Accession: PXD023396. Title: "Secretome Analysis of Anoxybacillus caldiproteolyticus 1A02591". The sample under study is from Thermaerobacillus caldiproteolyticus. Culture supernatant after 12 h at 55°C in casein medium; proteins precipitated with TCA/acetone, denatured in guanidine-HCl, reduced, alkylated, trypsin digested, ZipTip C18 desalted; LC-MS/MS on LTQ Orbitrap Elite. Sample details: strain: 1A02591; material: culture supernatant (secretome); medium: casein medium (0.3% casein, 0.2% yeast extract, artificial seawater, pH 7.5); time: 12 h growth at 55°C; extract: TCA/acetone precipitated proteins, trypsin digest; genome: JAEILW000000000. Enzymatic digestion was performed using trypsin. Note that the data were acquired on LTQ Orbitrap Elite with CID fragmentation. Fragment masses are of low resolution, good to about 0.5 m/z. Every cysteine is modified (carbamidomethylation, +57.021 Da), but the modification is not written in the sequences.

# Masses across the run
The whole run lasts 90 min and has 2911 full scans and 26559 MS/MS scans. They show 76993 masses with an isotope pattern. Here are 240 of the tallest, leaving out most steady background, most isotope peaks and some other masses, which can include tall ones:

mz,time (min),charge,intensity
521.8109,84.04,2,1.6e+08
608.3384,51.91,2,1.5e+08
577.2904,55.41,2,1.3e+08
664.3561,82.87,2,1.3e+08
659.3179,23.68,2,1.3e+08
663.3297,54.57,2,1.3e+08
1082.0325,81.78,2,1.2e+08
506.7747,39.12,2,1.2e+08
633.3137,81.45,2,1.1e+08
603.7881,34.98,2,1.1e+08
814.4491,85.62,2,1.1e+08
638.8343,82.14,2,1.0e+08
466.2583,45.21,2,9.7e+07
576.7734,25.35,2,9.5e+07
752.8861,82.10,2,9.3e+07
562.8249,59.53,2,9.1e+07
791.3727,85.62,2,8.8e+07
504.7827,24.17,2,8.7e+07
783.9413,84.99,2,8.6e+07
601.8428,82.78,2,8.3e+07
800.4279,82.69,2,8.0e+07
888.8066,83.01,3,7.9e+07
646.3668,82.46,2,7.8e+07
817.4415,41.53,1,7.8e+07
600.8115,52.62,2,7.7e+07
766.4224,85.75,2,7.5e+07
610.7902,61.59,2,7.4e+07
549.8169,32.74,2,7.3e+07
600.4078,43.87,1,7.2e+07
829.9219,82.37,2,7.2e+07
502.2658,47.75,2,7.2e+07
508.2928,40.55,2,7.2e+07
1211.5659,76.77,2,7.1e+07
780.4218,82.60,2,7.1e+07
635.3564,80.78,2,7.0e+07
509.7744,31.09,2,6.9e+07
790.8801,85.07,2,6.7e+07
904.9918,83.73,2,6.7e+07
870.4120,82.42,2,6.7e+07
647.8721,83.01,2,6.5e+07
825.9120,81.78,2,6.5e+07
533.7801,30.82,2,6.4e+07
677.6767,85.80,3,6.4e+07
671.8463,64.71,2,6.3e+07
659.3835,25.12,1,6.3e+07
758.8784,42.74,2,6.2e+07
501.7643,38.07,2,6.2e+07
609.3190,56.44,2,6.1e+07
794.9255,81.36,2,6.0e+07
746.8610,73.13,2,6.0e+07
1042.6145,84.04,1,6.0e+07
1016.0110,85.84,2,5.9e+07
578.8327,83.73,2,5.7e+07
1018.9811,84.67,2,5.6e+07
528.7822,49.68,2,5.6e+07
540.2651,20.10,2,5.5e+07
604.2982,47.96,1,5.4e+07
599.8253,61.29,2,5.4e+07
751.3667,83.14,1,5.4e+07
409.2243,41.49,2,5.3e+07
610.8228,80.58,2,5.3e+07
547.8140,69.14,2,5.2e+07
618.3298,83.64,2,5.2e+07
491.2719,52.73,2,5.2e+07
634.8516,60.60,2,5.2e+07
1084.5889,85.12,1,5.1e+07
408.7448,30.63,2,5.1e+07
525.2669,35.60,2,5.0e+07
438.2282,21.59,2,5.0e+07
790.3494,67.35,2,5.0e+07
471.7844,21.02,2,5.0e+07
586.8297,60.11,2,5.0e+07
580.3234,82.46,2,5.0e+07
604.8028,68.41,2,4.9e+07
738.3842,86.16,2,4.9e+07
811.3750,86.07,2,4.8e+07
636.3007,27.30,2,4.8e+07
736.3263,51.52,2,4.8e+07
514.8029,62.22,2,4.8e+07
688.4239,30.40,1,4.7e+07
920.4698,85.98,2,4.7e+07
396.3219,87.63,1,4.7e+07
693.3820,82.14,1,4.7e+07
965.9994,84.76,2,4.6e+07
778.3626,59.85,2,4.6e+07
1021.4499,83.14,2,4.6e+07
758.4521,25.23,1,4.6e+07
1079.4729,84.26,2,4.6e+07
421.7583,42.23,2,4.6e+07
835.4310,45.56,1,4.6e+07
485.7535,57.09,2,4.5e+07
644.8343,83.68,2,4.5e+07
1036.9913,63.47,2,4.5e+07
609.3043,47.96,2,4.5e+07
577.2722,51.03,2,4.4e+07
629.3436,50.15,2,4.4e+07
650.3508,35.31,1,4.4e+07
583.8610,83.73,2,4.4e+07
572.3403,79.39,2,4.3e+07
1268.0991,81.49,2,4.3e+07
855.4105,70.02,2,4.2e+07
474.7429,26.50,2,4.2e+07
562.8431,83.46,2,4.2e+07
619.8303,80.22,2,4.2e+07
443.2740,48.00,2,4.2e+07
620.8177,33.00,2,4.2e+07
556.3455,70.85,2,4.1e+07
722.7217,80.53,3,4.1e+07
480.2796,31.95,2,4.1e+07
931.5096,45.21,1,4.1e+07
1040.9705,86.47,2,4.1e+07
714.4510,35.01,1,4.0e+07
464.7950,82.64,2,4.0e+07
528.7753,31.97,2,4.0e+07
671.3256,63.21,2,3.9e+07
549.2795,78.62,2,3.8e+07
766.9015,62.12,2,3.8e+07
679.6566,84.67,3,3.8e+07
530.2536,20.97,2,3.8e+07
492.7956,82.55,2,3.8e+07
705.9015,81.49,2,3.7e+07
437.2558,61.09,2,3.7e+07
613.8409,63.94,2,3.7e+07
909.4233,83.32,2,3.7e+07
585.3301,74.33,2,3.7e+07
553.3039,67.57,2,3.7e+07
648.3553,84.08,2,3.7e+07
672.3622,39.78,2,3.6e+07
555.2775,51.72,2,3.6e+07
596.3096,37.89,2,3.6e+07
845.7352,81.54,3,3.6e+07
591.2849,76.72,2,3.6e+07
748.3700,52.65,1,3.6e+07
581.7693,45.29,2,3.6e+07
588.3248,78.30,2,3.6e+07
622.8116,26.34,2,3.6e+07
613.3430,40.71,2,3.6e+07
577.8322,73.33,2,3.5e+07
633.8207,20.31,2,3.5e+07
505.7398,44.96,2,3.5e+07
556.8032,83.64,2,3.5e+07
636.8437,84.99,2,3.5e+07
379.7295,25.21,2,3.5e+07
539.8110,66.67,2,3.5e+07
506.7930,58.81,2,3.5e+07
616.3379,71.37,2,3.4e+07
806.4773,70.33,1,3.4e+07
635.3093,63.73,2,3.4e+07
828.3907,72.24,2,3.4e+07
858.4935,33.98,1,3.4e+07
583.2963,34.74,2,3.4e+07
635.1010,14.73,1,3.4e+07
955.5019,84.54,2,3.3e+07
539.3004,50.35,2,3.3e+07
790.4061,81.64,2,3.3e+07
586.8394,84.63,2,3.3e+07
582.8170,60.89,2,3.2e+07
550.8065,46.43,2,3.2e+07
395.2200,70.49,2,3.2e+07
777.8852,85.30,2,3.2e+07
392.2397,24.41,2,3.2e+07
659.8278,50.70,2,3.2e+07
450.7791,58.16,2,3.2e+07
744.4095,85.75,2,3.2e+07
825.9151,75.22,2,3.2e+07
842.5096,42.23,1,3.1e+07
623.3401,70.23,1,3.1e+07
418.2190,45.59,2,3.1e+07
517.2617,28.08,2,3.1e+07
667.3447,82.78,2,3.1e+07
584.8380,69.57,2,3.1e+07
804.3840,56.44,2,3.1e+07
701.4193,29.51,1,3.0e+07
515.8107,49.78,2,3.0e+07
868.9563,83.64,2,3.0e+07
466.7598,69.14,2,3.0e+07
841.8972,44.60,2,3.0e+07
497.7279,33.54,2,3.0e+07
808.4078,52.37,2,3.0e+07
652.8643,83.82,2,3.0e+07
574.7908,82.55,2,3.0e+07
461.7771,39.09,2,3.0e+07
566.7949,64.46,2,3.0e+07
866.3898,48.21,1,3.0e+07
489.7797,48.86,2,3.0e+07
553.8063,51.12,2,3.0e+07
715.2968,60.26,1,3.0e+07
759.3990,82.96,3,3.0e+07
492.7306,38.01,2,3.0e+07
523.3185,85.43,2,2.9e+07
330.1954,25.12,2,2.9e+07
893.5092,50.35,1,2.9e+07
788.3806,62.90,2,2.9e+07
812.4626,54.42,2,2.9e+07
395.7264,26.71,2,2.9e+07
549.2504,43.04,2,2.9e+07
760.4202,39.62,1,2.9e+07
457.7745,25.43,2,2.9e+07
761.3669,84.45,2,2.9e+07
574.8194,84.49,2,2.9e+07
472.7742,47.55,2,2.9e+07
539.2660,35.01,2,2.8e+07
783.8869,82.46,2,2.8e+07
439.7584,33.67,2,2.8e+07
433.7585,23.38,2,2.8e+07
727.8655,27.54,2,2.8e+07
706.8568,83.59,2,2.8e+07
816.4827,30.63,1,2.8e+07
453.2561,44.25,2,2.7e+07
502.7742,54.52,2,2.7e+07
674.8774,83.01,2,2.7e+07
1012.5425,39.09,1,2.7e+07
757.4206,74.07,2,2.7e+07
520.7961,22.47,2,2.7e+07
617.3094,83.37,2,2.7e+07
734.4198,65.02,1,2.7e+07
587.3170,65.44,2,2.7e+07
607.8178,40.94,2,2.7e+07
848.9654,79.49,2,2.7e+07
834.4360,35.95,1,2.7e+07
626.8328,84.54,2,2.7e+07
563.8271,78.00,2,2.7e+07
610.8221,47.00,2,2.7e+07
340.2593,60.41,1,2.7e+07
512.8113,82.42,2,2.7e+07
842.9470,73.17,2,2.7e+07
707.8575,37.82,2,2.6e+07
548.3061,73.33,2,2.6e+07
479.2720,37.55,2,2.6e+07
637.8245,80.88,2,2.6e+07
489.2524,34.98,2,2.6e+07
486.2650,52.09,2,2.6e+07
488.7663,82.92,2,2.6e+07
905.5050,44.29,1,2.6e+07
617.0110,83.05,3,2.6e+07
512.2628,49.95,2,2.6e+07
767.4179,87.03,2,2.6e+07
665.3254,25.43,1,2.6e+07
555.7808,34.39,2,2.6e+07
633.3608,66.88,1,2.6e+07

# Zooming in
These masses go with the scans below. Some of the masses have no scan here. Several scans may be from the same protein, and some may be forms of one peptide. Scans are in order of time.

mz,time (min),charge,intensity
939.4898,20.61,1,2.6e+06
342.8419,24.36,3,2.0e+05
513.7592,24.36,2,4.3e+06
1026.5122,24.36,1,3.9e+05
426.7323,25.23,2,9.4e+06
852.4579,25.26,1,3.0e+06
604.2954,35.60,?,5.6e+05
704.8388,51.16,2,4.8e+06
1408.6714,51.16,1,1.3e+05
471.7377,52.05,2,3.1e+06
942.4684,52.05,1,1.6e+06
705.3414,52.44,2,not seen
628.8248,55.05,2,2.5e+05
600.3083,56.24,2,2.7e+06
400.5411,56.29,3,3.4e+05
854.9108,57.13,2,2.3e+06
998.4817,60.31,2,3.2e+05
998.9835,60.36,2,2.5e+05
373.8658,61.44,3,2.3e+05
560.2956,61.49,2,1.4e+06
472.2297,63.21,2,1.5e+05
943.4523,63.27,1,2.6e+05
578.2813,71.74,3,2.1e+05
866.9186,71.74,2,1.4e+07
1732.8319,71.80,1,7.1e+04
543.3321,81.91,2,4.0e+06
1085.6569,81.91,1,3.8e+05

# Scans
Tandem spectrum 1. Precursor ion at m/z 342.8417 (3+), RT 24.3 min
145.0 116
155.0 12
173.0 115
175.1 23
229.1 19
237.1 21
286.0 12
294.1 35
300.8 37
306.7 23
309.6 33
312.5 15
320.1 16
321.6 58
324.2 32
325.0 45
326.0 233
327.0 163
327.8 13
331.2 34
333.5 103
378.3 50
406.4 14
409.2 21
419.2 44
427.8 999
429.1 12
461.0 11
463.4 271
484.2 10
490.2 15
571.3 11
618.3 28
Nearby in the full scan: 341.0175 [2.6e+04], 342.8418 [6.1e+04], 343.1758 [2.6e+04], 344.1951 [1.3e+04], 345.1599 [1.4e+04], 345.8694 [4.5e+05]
Assignment: TAVHQWER (secure)
Protein: Glutamine synthetase (HNR31_003263, A0A7W0C079, Thermaerobacillus caldiproteolyticus)
Interpreted peaks: 145.0 a2 | 173.0 b2 | 175.1 y1 | 300.8 y4-H2O²⁺ | 309.6 y4²⁺ | 378.3 y5²⁺ | 409.2 b4 | 427.8 y6²⁺ | 463.4 y7²⁺ | 618.3 y4

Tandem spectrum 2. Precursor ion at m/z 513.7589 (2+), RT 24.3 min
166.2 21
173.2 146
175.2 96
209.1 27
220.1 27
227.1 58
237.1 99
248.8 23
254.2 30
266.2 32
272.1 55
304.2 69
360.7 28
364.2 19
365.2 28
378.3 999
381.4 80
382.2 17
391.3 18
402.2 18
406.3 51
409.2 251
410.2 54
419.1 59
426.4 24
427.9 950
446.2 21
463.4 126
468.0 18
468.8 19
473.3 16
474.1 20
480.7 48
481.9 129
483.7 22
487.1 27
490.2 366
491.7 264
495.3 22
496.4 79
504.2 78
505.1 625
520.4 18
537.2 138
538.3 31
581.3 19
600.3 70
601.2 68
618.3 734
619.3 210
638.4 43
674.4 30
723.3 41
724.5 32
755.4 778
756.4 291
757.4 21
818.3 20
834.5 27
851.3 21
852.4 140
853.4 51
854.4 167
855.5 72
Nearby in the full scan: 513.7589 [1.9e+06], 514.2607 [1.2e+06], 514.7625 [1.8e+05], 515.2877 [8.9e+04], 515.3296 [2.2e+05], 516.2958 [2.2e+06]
Same neutral mass as scan 1, in a different charge state and at about the same time. Recurring here: that scan's b2, b4, y1, y4, y5²⁺, y6²⁺ and y7²⁺.
Assignment: TAVHQWER (secure)
Protein: Glutamine synthetase (HNR31_003263, A0A7W0C079, Thermaerobacillus caldiproteolyticus)
Interpreted peaks: 173.2 b2 | 175.2 y1 | 254.2 b3-H2O | 272.1 b3 | 304.2 y2 | 378.3 y5²⁺ | 409.2 b4 | 410.2 b4+i | 427.9 y6²⁺ | 463.4 y7²⁺ | 490.2 y3 | 505.1 parent-H2O²⁺ | 537.2 b5 | 538.3 b5+i | 600.3 y4-H2O | 618.3 y4 | 619.3 y4+i | 723.3 b6 | 755.4 y5 | 756.4 y5+i | 834.5 b7-H2O | 852.4 b7 | 853.4 b7+i | 854.4 y6 | 855.5 y6+i

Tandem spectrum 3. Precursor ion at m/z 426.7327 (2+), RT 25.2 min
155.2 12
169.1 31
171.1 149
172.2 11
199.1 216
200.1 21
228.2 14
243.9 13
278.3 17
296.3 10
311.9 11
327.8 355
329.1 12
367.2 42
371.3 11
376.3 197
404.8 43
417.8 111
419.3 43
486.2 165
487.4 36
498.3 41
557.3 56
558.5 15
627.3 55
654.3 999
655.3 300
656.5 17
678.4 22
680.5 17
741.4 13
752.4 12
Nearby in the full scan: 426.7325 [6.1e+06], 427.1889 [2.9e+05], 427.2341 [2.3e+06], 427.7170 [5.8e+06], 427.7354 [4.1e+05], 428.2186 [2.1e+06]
Assignment: TPPAPVDR (secure)
Protein: Glutamine synthetase (HNR31_003263, A0A7W0C079, Thermaerobacillus caldiproteolyticus)
Interpreted peaks: 171.1 a2 | 199.1 b2 | 327.8 y6²⁺ | 367.2 b4 | 376.3 y7²⁺ | 417.8 parent-H2O²⁺ | 486.2 y4 | 487.4 y4+i | 557.3 y5 | 654.3 y6 | 655.3 y6+i | 678.4 b7

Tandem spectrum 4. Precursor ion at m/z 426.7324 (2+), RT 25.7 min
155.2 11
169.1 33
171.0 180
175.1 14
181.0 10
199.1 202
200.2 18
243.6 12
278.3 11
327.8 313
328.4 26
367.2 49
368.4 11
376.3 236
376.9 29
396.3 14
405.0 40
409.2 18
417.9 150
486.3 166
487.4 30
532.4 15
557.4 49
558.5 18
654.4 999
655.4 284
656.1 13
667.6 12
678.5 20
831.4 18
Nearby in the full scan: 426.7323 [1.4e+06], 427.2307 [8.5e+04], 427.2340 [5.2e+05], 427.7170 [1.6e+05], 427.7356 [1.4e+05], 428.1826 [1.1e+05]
Same precursor as scan 3. Recurring here: that scan's b2, b4, y4, y5, y6, y6²⁺ and y7²⁺.
Assignment: TPPAPVDR (secure)
Protein: Glutamine synthetase (HNR31_003263, A0A7W0C079, Thermaerobacillus caldiproteolyticus)
Interpreted peaks: 171.0 a2 | 175.1 y1 | 199.1 b2 | 327.8 y6²⁺ | 367.2 b4 | 368.4 b4+i | 376.3 y7²⁺ | 417.9 parent-H2O²⁺ | 486.3 y4 | 487.4 y4+i | 557.4 y5 | 558.5 y5+i | 654.4 y6 | 655.4 y6+i

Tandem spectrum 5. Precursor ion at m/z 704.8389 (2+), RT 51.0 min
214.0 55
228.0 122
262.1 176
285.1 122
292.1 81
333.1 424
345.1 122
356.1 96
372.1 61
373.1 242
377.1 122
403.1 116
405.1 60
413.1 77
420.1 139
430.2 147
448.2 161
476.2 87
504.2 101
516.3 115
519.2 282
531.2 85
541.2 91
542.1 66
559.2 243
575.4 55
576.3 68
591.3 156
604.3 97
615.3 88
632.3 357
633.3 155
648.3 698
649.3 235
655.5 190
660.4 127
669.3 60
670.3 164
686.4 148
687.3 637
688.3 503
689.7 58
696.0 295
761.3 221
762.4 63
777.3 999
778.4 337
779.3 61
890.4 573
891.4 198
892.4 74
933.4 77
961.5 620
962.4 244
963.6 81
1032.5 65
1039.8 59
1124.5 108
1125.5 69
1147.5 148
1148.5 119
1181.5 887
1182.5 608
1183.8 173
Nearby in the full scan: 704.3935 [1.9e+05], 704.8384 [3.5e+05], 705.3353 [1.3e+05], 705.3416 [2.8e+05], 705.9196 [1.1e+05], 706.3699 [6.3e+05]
Assignment: VQGYAIEGDVDSR (secure)
Protein: YugN-like family protein (HNR31_000886, A0A7W0BX24, Thermaerobacillus caldiproteolyticus)
Interpreted peaks: 228.0 b2 | 262.1 y2 | 285.1 b3 | 377.1 y3 | 420.1 a4 | 430.2 b4-H2O | 448.2 b4 | 476.2 y4 | 519.2 b5 | 591.3 y5 | 604.3 a6 | 615.3 b6-NH3 | 632.3 b6 | 633.3 b6+i | 648.3 y6 | 649.3 y6+i | 655.5 y12²⁺ | 696.0 parent-H2O²⁺ | 761.3 b7 | 762.4 b7+i | 777.3 y7 | 778.4 y7+i | 890.4 y8 | 891.4 y8+i | 933.4 b9 | 961.5 y9 | 962.4 y9+i | 1032.5 b10 | 1124.5 y10 | 1125.5 y10+i | 1147.5 b11 | 1148.5 b11+i | 1181.5 y11 | 1182.5 y11+i

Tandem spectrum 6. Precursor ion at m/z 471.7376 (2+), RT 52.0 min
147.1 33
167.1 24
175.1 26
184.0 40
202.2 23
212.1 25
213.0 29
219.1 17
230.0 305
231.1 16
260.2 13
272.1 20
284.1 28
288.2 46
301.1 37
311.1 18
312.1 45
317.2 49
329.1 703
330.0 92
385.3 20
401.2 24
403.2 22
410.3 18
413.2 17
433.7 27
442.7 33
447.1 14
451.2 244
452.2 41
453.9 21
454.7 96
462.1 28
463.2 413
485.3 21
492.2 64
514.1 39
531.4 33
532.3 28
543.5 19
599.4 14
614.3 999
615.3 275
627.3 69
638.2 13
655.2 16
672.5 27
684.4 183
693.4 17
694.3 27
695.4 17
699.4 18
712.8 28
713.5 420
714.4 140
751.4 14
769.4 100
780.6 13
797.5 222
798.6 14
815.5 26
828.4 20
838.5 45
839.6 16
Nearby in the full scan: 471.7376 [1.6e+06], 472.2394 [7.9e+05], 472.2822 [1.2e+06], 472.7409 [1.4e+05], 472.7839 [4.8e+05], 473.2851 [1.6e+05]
Assignment: NDVYYLR (secure)
Protein: YugN-like family protein (HNR31_000886, A0A7W0BX24, Thermaerobacillus caldiproteolyticus)
Interpreted peaks: 175.1 y1 | 212.1 b2-H2O | 213.0 b2-NH3 | 230.0 b2 | 288.2 y2 | 301.1 a3 | 312.1 b3-NH3 | 329.1 b3 | 451.2 y3 | 452.2 y3+i | 463.2 parent-H2O²⁺ | 492.2 b4 | 614.3 y4 | 615.3 y4+i | 713.5 y5 | 714.4 y5+i

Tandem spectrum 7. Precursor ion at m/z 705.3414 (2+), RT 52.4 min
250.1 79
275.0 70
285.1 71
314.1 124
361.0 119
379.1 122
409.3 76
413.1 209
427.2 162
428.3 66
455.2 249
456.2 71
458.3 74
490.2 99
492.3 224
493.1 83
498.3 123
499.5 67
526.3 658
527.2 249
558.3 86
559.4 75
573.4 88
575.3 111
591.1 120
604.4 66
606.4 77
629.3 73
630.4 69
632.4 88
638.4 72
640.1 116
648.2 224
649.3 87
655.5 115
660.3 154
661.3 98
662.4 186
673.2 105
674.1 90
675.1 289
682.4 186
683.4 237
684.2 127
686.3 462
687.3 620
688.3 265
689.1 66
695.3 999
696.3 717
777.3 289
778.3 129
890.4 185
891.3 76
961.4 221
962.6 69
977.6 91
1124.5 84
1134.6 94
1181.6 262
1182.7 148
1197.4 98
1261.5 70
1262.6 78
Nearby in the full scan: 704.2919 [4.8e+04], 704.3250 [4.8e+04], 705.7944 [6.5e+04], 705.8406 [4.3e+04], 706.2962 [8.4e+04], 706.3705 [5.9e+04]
Assignment: VQGYAIEGDVDSR isolated at M+1 (secure)
Protein: YugN-like family protein (HNR31_000886, A0A7W0BX24, Thermaerobacillus caldiproteolyticus)
Interpreted peaks: 285.1 b3 | 458.3 y4-H2O | 591.1 y5 or y11²⁺ | 604.4 a6 | 632.4 b6 | 648.2 y6 | 649.3 y6+i | 655.5 y12²⁺ | 695.3 parent-H2O²⁺ | 777.3 y7 | 778.3 y7+i | 890.4 y8 | 891.3 y8+i | 961.4 y9 | 962.6 y9+i | 1124.5 y10 | 1181.6 y11 | 1182.7 y11+i

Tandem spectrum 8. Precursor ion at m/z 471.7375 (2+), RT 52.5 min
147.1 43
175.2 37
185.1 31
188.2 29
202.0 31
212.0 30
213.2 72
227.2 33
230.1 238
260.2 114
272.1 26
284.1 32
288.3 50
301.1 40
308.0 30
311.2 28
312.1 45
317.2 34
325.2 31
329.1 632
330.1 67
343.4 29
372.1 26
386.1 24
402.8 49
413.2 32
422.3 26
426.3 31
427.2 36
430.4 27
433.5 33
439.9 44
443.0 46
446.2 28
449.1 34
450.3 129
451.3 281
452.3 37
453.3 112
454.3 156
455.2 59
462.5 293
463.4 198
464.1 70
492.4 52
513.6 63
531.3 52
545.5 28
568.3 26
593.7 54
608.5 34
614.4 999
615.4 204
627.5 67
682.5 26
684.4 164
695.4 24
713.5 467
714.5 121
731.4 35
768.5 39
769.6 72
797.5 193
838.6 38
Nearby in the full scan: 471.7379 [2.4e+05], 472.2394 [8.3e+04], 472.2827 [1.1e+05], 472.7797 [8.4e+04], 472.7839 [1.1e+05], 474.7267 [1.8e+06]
The same precursor as scan 6. The peaks in common include scan 6's b2, b3, b4, y1, y2, y3, y4 and y5.
Assignment: NDVYYLR (secure)
Protein: YugN-like family protein (HNR31_000886, A0A7W0BX24, Thermaerobacillus caldiproteolyticus)
Interpreted peaks: 175.2 y1 | 212.0 b2-H2O | 230.1 b2 | 288.3 y2 | 301.1 a3 | 311.2 b3-H2O | 312.1 b3-NH3 | 329.1 b3 | 451.3 y3 | 452.3 y3+i | 462.5 parent-H2O²⁺ | 492.4 b4 | 614.4 y4 | 615.4 y4+i | 713.5 y5 | 714.5 y5+i | 768.5 b6

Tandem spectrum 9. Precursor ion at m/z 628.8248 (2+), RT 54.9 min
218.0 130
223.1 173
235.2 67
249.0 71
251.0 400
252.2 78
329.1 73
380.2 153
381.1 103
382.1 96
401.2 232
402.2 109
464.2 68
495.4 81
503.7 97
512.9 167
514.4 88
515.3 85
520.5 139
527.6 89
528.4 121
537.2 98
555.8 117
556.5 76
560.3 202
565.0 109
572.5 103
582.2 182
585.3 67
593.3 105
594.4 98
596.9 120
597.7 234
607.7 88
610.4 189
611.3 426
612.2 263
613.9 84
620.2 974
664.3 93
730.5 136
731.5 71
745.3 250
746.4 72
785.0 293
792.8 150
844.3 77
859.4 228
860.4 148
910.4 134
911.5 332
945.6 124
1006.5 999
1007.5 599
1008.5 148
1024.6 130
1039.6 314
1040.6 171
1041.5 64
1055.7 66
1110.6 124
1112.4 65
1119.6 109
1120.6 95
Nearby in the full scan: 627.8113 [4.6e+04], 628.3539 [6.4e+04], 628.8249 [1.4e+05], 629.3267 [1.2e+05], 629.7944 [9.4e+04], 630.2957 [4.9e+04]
Assignment: HLFEHFVEAK (secure)
Protein: Glutamine synthetase (HNR31_003263, A0A7W0C079, Thermaerobacillus caldiproteolyticus)
Interpreted peaks: 218.0 y2 | 223.1 a2 | 251.0 b2 | 329.1 y3-H2O | 380.2 b3-H2O | 560.3 y9²⁺ | 593.3 y5 | 664.3 b5 | 730.5 y6 | 731.5 y6+i | 859.4 y7 | 860.4 y7+i | 910.4 b7 | 1006.5 y8 | 1007.5 y8+i | 1039.6 b8 | 1040.6 b8+i | 1110.6 b9 | 1119.6 y9 | 1120.6 y9+i

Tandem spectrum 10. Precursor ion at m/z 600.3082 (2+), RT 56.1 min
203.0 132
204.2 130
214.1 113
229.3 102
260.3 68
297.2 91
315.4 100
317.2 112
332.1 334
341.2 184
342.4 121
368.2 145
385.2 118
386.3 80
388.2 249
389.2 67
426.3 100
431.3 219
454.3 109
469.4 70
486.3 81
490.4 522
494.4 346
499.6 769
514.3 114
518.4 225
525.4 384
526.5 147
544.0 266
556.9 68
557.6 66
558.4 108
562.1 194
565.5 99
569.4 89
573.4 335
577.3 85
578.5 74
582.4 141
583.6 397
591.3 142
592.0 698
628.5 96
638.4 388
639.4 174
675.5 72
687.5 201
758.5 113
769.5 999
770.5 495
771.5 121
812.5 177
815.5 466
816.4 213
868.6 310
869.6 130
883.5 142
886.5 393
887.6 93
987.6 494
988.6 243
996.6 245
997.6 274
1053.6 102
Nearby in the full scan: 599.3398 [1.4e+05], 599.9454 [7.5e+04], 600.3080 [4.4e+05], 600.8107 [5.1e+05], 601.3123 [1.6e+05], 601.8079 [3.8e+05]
Assignment: SDEVMIHALGK (secure)
Protein: Glutamine synthetase (HNR31_003263, A0A7W0C079, Thermaerobacillus caldiproteolyticus)
Interpreted peaks: 203.0 b2 | 204.2 y2 | 317.2 y3 | 332.1 b3 | 388.2 y4 | 389.2 y4+i | 431.3 b4 | 499.6 y9²⁺ | 525.4 y5 | 526.5 y5+i | 556.9 y10²⁺ | 591.3 parent-H2O²⁺ | 638.4 y6 | 639.4 y6+i | 675.5 b6 | 769.5 y7 | 770.5 y7+i | 812.5 b7 | 868.6 y8 | 869.6 y8+i | 883.5 b8 | 996.6 b9 | 997.6 y9 | 1053.6 b10

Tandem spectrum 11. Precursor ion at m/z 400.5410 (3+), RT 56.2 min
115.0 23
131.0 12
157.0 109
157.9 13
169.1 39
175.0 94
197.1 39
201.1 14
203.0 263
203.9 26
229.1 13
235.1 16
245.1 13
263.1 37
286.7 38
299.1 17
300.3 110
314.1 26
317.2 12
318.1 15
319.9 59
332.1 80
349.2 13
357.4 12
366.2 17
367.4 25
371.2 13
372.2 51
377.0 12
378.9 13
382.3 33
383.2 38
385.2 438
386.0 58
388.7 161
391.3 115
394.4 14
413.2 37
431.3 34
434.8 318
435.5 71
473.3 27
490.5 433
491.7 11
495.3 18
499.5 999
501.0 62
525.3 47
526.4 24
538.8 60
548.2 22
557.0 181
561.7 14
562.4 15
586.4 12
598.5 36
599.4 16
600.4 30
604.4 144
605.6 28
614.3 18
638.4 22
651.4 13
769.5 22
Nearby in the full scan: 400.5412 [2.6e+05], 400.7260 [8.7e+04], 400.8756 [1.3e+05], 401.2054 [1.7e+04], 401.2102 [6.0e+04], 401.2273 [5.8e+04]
Same neutral mass as scan 10, at another charge and at about the same time. The peaks in common include that scan's b2, b3, b4, y5, y6, y7, y9²⁺ and y10²⁺.
Assignment: SDEVMIHALGK (secure)
Protein: Glutamine synthetase (HNR31_003263, A0A7W0C079, Thermaerobacillus caldiproteolyticus)
Interpreted peaks: 175.0 a2 | 203.0 b2 | 263.1 y5²⁺ | 300.3 y3-NH3 | 314.1 b3-H2O | 319.9 y6²⁺ | 332.1 b3 | 385.2 y7²⁺ | 413.2 b4-H2O | 431.3 b4 | 434.8 y8²⁺ | 499.5 y9²⁺ | 525.3 y5 | 557.0 y10²⁺ | 638.4 y6 | 769.5 y7

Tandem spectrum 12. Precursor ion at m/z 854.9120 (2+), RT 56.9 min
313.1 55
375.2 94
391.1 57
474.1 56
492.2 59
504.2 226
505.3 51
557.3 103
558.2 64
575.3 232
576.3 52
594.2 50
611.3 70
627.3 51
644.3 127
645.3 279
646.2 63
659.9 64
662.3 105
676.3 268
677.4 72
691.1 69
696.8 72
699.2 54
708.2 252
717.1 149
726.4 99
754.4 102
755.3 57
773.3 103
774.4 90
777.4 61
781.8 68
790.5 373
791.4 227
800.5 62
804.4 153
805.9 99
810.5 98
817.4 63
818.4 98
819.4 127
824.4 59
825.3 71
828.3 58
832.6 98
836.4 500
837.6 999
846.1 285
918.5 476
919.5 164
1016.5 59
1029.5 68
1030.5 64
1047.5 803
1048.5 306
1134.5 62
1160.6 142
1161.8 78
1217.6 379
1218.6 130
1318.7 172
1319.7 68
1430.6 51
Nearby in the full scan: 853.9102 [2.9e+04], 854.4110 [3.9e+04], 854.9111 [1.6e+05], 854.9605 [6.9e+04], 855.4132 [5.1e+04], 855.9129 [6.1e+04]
Assignment: FENTGIENQTAELSR (secure)
Protein: YugN-like family protein (HNR31_000886, A0A7W0BX24, Thermaerobacillus caldiproteolyticus)
Interpreted peaks: 375.2 y3 | 391.1 b3 | 474.1 b4-H2O | 492.2 b4 | 504.2 y4 | 505.3 y4+i | 557.3 y5-H2O | 575.3 y5 | 576.3 y5+i | 644.3 b6-H2O | 645.3 b6-NH3 | 646.2 b6-NH3+i | 659.9 y12²⁺ | 662.3 b6 | 676.3 y6 | 677.4 y6+i | 717.1 y13²⁺ | 773.3 b7-H2O | 804.4 y7 | 846.1 parent-H2O²⁺ | 918.5 y8 | 919.5 y8+i | 1016.5 b9-NH3 | 1029.5 y9-H2O | 1047.5 y9 | 1048.5 y9+i | 1134.5 b10 | 1160.6 y10 | 1161.8 y10+i | 1217.6 y11 | 1218.6 y11+i | 1318.7 y12 | 1319.7 y12+i | 1430.6 b13-NH3

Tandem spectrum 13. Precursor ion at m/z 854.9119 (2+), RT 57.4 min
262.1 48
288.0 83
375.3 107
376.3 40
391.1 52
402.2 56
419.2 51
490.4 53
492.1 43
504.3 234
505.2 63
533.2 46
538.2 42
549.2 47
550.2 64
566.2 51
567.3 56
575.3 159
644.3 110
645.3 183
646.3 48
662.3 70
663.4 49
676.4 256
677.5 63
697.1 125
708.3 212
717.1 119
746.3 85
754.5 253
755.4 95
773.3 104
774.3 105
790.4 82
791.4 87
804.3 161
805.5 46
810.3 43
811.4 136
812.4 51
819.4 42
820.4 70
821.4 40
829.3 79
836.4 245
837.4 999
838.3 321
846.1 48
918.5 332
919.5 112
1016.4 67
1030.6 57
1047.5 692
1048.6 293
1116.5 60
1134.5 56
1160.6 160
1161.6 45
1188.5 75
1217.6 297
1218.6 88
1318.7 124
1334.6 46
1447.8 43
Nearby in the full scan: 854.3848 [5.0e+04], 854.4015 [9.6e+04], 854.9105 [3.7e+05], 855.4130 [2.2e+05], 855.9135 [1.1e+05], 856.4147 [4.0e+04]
The same precursor as scan 12 and at about the same time. Recurring here: scan 12's y6, y7, y8, y9, y10, y11, y12 and y13²⁺.
Assignment: FENTGIENQTAELSR (secure)
Protein: YugN-like family protein (HNR31_000886, A0A7W0BX24, Thermaerobacillus caldiproteolyticus)
Interpreted peaks: 262.1 y2 | 375.3 y3 | 391.1 b3 | 492.1 b4 | 504.3 y4 | 505.2 y4+i | 549.2 b5 | 575.3 y5 | 644.3 b6-H2O | 645.3 b6-NH3 | 646.3 b6-NH3+i | 662.3 b6 | 676.4 y6 | 677.5 y6+i | 717.1 y13²⁺ | 773.3 b7-H2O | 774.3 b7-NH3 | 791.4 b7 | 804.3 y7 | 805.5 y7+i | 846.1 parent-H2O²⁺ | 918.5 y8 | 919.5 y8+i | 1016.4 b9-NH3 | 1047.5 y9 | 1048.6 y9+i | 1116.5 b10-H2O | 1134.5 b10 | 1160.6 y10 | 1161.6 y10+i | 1188.5 b11-NH3 | 1217.6 y11 | 1218.6 y11+i | 1318.7 y12 | 1334.6 b12 | 1447.8 b13

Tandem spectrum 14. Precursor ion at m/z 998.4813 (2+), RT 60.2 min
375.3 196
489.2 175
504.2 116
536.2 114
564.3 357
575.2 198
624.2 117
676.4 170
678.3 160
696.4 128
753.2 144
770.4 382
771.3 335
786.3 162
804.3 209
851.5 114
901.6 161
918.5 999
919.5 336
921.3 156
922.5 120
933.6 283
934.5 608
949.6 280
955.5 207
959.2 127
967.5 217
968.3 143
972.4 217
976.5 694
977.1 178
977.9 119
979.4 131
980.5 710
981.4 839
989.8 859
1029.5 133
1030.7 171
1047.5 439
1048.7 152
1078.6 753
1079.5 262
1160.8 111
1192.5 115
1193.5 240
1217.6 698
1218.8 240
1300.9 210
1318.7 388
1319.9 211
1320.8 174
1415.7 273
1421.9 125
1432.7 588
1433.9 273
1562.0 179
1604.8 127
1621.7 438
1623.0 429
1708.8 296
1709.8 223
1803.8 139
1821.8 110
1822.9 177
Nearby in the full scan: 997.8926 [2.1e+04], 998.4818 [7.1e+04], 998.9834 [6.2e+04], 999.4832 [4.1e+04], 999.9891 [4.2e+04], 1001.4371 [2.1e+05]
Against scan 12, this peptide measures about 287.14 Da heavier. Shared peaks include that scan's y4, y5, y6, y7, y8, y9, y11 and y12. Moved by the same mass: scan 12's b3 to 678.3 (b5 here), b6 to 949.6 (b8 here).
Assignment: MRFENTGIENQTAELSR (secure)
Protein: YugN-like family protein (HNR31_000886, A0A7W0BX24, Thermaerobacillus caldiproteolyticus)
Interpreted peaks: 375.3 y3 | 504.2 y4 | 564.3 b4 | 575.2 y5 | 676.4 y6 | 678.3 b5 | 804.3 y7 | 918.5 y8 | 919.5 y8+i | 949.6 b8 | 989.8 parent-H2O²⁺ | 1029.5 y9-H2O | 1047.5 y9 | 1048.7 y9+i | 1078.6 b9 | 1079.5 b9+i | 1192.5 b10 | 1217.6 y11 | 1218.8 y11+i | 1318.7 y12 | 1319.9 y12+i | 1415.7 y13-NH3 | 1432.7 y13 | 1433.9 y13+i | 1604.8 b14-NH3 | 1621.7 b14 | 1708.8 y15 | 1709.8 y15+i | 1803.8 b16-H2O | 1821.8 b16

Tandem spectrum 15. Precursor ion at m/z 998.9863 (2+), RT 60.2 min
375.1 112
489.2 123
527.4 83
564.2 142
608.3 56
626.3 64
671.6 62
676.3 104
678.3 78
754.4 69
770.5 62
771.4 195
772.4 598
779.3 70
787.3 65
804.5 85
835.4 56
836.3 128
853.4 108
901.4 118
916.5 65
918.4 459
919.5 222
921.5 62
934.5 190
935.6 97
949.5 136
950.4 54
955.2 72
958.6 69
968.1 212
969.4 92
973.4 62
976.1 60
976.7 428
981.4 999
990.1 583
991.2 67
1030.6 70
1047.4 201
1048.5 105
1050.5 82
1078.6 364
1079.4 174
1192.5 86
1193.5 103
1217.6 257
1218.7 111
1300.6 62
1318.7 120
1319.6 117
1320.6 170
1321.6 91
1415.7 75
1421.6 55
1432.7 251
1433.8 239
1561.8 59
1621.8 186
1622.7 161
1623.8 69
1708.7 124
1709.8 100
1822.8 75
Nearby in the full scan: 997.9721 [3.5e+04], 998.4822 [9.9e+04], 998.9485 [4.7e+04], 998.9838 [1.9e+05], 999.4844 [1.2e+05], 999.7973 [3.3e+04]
Assignment: MRFENTGIENQTAELSR isolated at M+1 (secure)
Protein: YugN-like family protein (HNR31_000886, A0A7W0BX24, Thermaerobacillus caldiproteolyticus)
Interpreted peaks: 375.1 y3 | 564.2 b4 | 676.3 y6 | 678.3 b5 | 772.4 y14-H2O²⁺ | 779.3 b6 | 787.3 y7-NH3 | 804.5 y7 | 836.3 b7 | 901.4 y8-NH3 | 918.4 y8 | 919.5 y8+i | 921.5 a8 | 949.5 b8 | 950.4 b8+i | 1030.6 y9-NH3 | 1047.4 y9 | 1048.5 y9+i | 1050.5 a9 | 1078.6 b9 | 1079.4 b9+i | 1192.5 b10 | 1217.6 y11 | 1218.7 y11+i | 1300.6 y12-H2O | 1318.7 y12 | 1319.6 y12+i | 1320.6 b11 | 1321.6 b11+i | 1415.7 y13-NH3 | 1421.6 b12 | 1432.7 y13 | 1433.8 y13+i | 1561.8 y14 | 1621.8 b14 | 1622.7 b14+i | 1708.7 y15 | 1709.8 y15+i

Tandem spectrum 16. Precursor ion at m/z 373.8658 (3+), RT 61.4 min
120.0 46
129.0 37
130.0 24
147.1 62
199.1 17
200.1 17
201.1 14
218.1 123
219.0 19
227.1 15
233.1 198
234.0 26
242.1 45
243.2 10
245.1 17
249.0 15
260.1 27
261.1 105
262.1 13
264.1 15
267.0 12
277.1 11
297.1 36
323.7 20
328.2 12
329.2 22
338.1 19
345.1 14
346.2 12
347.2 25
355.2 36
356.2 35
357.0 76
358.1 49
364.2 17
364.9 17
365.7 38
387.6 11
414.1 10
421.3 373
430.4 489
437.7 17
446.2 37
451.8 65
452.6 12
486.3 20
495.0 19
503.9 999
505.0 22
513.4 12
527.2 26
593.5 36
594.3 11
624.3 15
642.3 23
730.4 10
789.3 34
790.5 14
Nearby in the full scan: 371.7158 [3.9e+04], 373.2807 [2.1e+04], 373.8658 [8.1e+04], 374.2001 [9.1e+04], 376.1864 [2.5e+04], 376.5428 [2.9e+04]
Assignment: LFEHFVEAK (secure)
Protein: Glutamine synthetase (HNR31_003263, A0A7W0C079, Thermaerobacillus caldiproteolyticus)
Interpreted peaks: 120.0 F immonium | 129.0 y1-H2O | 147.1 y1 | 218.1 y2 | 233.1 a2 | 261.1 b2 | 297.1 y5²⁺ | 347.2 y3 | 365.7 y6²⁺ | 421.3 y7-H2O²⁺ | 430.4 y7²⁺ | 446.2 y4 | 451.8 b7²⁺ | 503.9 y8²⁺ | 527.2 b4

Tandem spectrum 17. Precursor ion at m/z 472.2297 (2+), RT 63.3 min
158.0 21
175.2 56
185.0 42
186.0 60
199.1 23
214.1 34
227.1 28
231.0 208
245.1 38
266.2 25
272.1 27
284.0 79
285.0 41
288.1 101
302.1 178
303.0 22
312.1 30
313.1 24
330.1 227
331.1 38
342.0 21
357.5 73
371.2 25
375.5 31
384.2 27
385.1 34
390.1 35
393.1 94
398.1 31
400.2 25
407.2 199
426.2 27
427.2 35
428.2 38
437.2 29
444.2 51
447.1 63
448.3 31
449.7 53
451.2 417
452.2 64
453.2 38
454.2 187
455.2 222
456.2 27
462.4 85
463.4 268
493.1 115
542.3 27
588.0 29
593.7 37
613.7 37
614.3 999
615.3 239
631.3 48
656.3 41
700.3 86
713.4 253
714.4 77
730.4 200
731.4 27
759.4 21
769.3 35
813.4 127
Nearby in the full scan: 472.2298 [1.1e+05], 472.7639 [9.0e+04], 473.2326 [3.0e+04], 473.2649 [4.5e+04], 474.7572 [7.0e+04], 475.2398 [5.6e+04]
Against scan 6, this peptide measures about 0.98 Da heavier. The peaks in common include that scan's y1, y2, y3, y4 and y5.
Assignment: N[+0.9840]DVYYLR (probable)
Protein: YugN-like family protein (HNR31_000886, A0A7W0BX24, Thermaerobacillus caldiproteolyticus)
Interpreted peaks: 175.2 y1 | 214.1 b2-NH3 | 231.0 b2 | 288.1 y2 | 302.1 a3 | 312.1 b3-H2O | 330.1 b3 | 451.2 y3 | 452.2 y3+i | 463.4 parent-H2O²⁺ | 493.1 b4 | 614.3 y4 | 615.3 y4+i | 656.3 b5 | 713.4 y5 | 714.4 y5+i | 769.3 b6

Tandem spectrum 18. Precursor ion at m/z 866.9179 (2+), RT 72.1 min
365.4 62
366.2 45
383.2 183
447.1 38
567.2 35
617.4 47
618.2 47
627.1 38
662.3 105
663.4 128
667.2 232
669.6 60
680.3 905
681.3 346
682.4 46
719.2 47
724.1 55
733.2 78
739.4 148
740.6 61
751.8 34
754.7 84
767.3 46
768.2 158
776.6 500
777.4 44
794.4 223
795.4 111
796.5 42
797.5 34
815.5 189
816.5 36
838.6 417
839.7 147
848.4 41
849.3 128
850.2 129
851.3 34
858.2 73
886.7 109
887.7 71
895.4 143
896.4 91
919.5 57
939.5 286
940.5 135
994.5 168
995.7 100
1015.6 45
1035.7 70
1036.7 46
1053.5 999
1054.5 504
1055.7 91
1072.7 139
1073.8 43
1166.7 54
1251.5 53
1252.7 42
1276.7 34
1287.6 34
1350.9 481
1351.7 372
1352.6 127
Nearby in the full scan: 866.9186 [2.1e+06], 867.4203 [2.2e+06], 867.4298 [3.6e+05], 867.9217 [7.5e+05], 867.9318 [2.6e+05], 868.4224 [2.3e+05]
Assignment: HAPNFTAVTNPTVNSY (secure)
Protein: Glutamine synthetase (HNR31_003263, A0A7W0C079, Thermaerobacillus caldiproteolyticus)
Interpreted peaks: 383.2 y3 | 567.2 b5 | 662.3 y6-H2O | 663.4 y6-NH3 | 680.3 y6 | 681.3 y6+i | 739.4 b7 | 740.6 b7+i | 776.6 b15²⁺ | 794.4 y7 | 795.4 y7+i | 895.4 y8 | 896.4 y8+i | 939.5 b9 | 940.5 b9+i | 994.5 y9 | 1035.7 b10-H2O | 1036.7 b10-H2O+i | 1053.5 b10 | 1054.5 b10+i | 1166.7 y11 | 1251.5 b12

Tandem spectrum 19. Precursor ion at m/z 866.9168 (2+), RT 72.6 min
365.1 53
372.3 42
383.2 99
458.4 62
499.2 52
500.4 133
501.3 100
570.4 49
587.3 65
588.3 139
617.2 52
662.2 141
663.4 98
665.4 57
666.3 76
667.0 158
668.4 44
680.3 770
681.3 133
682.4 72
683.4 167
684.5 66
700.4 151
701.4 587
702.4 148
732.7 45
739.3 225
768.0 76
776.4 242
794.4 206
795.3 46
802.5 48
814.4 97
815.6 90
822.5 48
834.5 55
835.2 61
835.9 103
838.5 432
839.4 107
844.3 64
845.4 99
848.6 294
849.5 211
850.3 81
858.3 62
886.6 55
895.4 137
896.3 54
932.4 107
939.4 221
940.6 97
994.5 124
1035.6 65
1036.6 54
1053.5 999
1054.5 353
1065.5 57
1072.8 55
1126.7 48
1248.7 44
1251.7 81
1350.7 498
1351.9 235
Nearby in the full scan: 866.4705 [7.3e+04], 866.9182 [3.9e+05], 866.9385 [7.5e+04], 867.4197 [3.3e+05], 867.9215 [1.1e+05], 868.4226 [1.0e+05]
The same precursor as scan 18. Recurring here: scan 18's b9, b10, b12, y3, y6, y7, y8 and y9.
Assignment: HAPNFTAVTNPTVNSY (secure)
Protein: Glutamine synthetase (HNR31_003263, A0A7W0C079, Thermaerobacillus caldiproteolyticus)
Interpreted peaks: 365.1 y3-H2O | 383.2 y3 | 662.2 y6-H2O | 668.4 b6 | 680.3 y6 | 681.3 y6+i | 739.3 b7 | 776.4 b15²⁺ or y7-H2O | 794.4 y7 | 795.3 y7+i | 838.5 b8 | 839.4 b8+i | 895.4 y8 | 896.3 y8+i | 939.4 b9 | 940.6 b9+i | 994.5 y9 | 1035.6 b10-H2O | 1053.5 b10 | 1054.5 b10+i | 1065.5 y10 | 1251.7 b12 | 1350.7 b13

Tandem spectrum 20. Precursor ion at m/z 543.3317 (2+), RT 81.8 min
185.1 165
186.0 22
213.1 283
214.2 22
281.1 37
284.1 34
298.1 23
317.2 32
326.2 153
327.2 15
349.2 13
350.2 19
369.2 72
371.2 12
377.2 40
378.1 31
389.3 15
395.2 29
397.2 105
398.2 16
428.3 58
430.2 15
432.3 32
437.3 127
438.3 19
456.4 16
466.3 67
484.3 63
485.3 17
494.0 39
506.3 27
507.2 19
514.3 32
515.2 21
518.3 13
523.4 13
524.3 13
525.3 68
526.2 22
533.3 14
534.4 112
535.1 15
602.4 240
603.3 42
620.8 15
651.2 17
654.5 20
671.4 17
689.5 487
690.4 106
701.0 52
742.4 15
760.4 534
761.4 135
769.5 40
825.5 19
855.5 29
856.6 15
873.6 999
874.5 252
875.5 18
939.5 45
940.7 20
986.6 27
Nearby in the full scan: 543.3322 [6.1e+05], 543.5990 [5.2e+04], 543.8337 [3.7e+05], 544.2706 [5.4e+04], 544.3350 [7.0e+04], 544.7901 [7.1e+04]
Assignment: VLLASGLDGIK (secure)
Protein: Glutamine synthetase (HNR31_003263, A0A7W0C079, Thermaerobacillus caldiproteolyticus)
Interpreted peaks: 185.1 a2 | 213.1 b2 | 317.2 y3 | 326.2 b3 | 369.2 a4 | 397.2 b4 | 398.2 b4+i | 432.3 y4 | 437.3 y9²⁺ | 466.3 b5-H2O | 484.3 b5 | 485.3 b5+i | 494.0 y10²⁺ | 534.4 parent-H2O²⁺ | 602.4 y6 | 603.3 y6+i | 654.5 b7 | 689.5 y7 | 690.4 y7+i | 760.4 y8 | 761.4 y8+i | 769.5 b8 | 855.5 y9-H2O | 856.6 y9-H2O+i | 873.6 y9 | 874.5 y9+i | 939.5 b10 | 940.7 b10+i | 986.6 y10

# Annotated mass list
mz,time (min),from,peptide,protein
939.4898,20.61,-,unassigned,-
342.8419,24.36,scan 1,TAVHQWER,Glutamine synthetase (A0A7W0C079)
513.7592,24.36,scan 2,TAVHQWER,Glutamine synthetase (A0A7W0C079)
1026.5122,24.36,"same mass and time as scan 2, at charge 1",TAVHQWER,Glutamine synthetase (A0A7W0C079)
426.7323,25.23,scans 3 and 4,TPPAPVDR,Glutamine synthetase (A0A7W0C079)
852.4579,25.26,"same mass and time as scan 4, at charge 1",TPPAPVDR,Glutamine synthetase (A0A7W0C079)
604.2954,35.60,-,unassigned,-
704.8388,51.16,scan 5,VQGYAIEGDVDSR,YugN-like family protein (A0A7W0BX24)
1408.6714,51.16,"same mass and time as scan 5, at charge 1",VQGYAIEGDVDSR,YugN-like family protein (A0A7W0BX24)
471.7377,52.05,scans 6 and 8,NDVYYLR,YugN-like family protein (A0A7W0BX24)
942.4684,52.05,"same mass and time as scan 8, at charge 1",NDVYYLR,YugN-like family protein (A0A7W0BX24)
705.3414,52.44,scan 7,VQGYAIEGDVDSR isolated at M+1,YugN-like family protein (A0A7W0BX24)
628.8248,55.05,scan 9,HLFEHFVEAK,Glutamine synthetase (A0A7W0C079)
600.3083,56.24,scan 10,SDEVMIHALGK,Glutamine synthetase (A0A7W0C079)
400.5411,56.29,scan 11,SDEVMIHALGK,Glutamine synthetase (A0A7W0C079)
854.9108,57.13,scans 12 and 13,FENTGIENQTAELSR,YugN-like family protein (A0A7W0BX24)
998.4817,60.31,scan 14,MRFENTGIENQTAELSR,YugN-like family protein (A0A7W0BX24)
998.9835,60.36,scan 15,MRFENTGIENQTAELSR isolated at M+1,YugN-like family protein (A0A7W0BX24)
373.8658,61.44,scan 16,LFEHFVEAK,Glutamine synthetase (A0A7W0C079)
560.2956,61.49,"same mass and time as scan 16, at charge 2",LFEHFVEAK,Glutamine synthetase (A0A7W0C079)
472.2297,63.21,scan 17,N[+0.9840]DVYYLR,YugN-like family protein (A0A7W0BX24)
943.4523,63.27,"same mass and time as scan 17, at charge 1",N[+0.9840]DVYYLR,YugN-like family protein (A0A7W0BX24)
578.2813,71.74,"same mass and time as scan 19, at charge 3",HAPNFTAVTNPTVNSY,Glutamine synthetase (A0A7W0C079)
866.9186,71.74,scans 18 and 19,HAPNFTAVTNPTVNSY,Glutamine synthetase (A0A7W0C079)
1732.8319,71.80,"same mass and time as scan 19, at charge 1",HAPNFTAVTNPTVNSY,Glutamine synthetase (A0A7W0C079)
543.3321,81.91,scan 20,VLLASGLDGIK,Glutamine synthetase (A0A7W0C079)
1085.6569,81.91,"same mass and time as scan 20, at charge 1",VLLASGLDGIK,Glutamine synthetase (A0A7W0C079)

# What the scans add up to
- Scans 1, 2, 3, 4, 9, 10, 11, 16, 18, 19 and 20: 7 peptides of Glutamine synthetase (HNR31_003263, A0A7W0C079, Thermaerobacillus caldiproteolyticus). These scans cover residues 281-296, 349-359, 363-370, 401-421 and 430-437 of its 444 residues.
- Scans 5, 6, 7, 8, 12, 13, 14, 15 and 17: 4 peptides of YugN-like family protein (HNR31_000886, A0A7W0BX24, Thermaerobacillus caldiproteolyticus). These scans cover residues 1-17 and 48-67 of its 120 residues.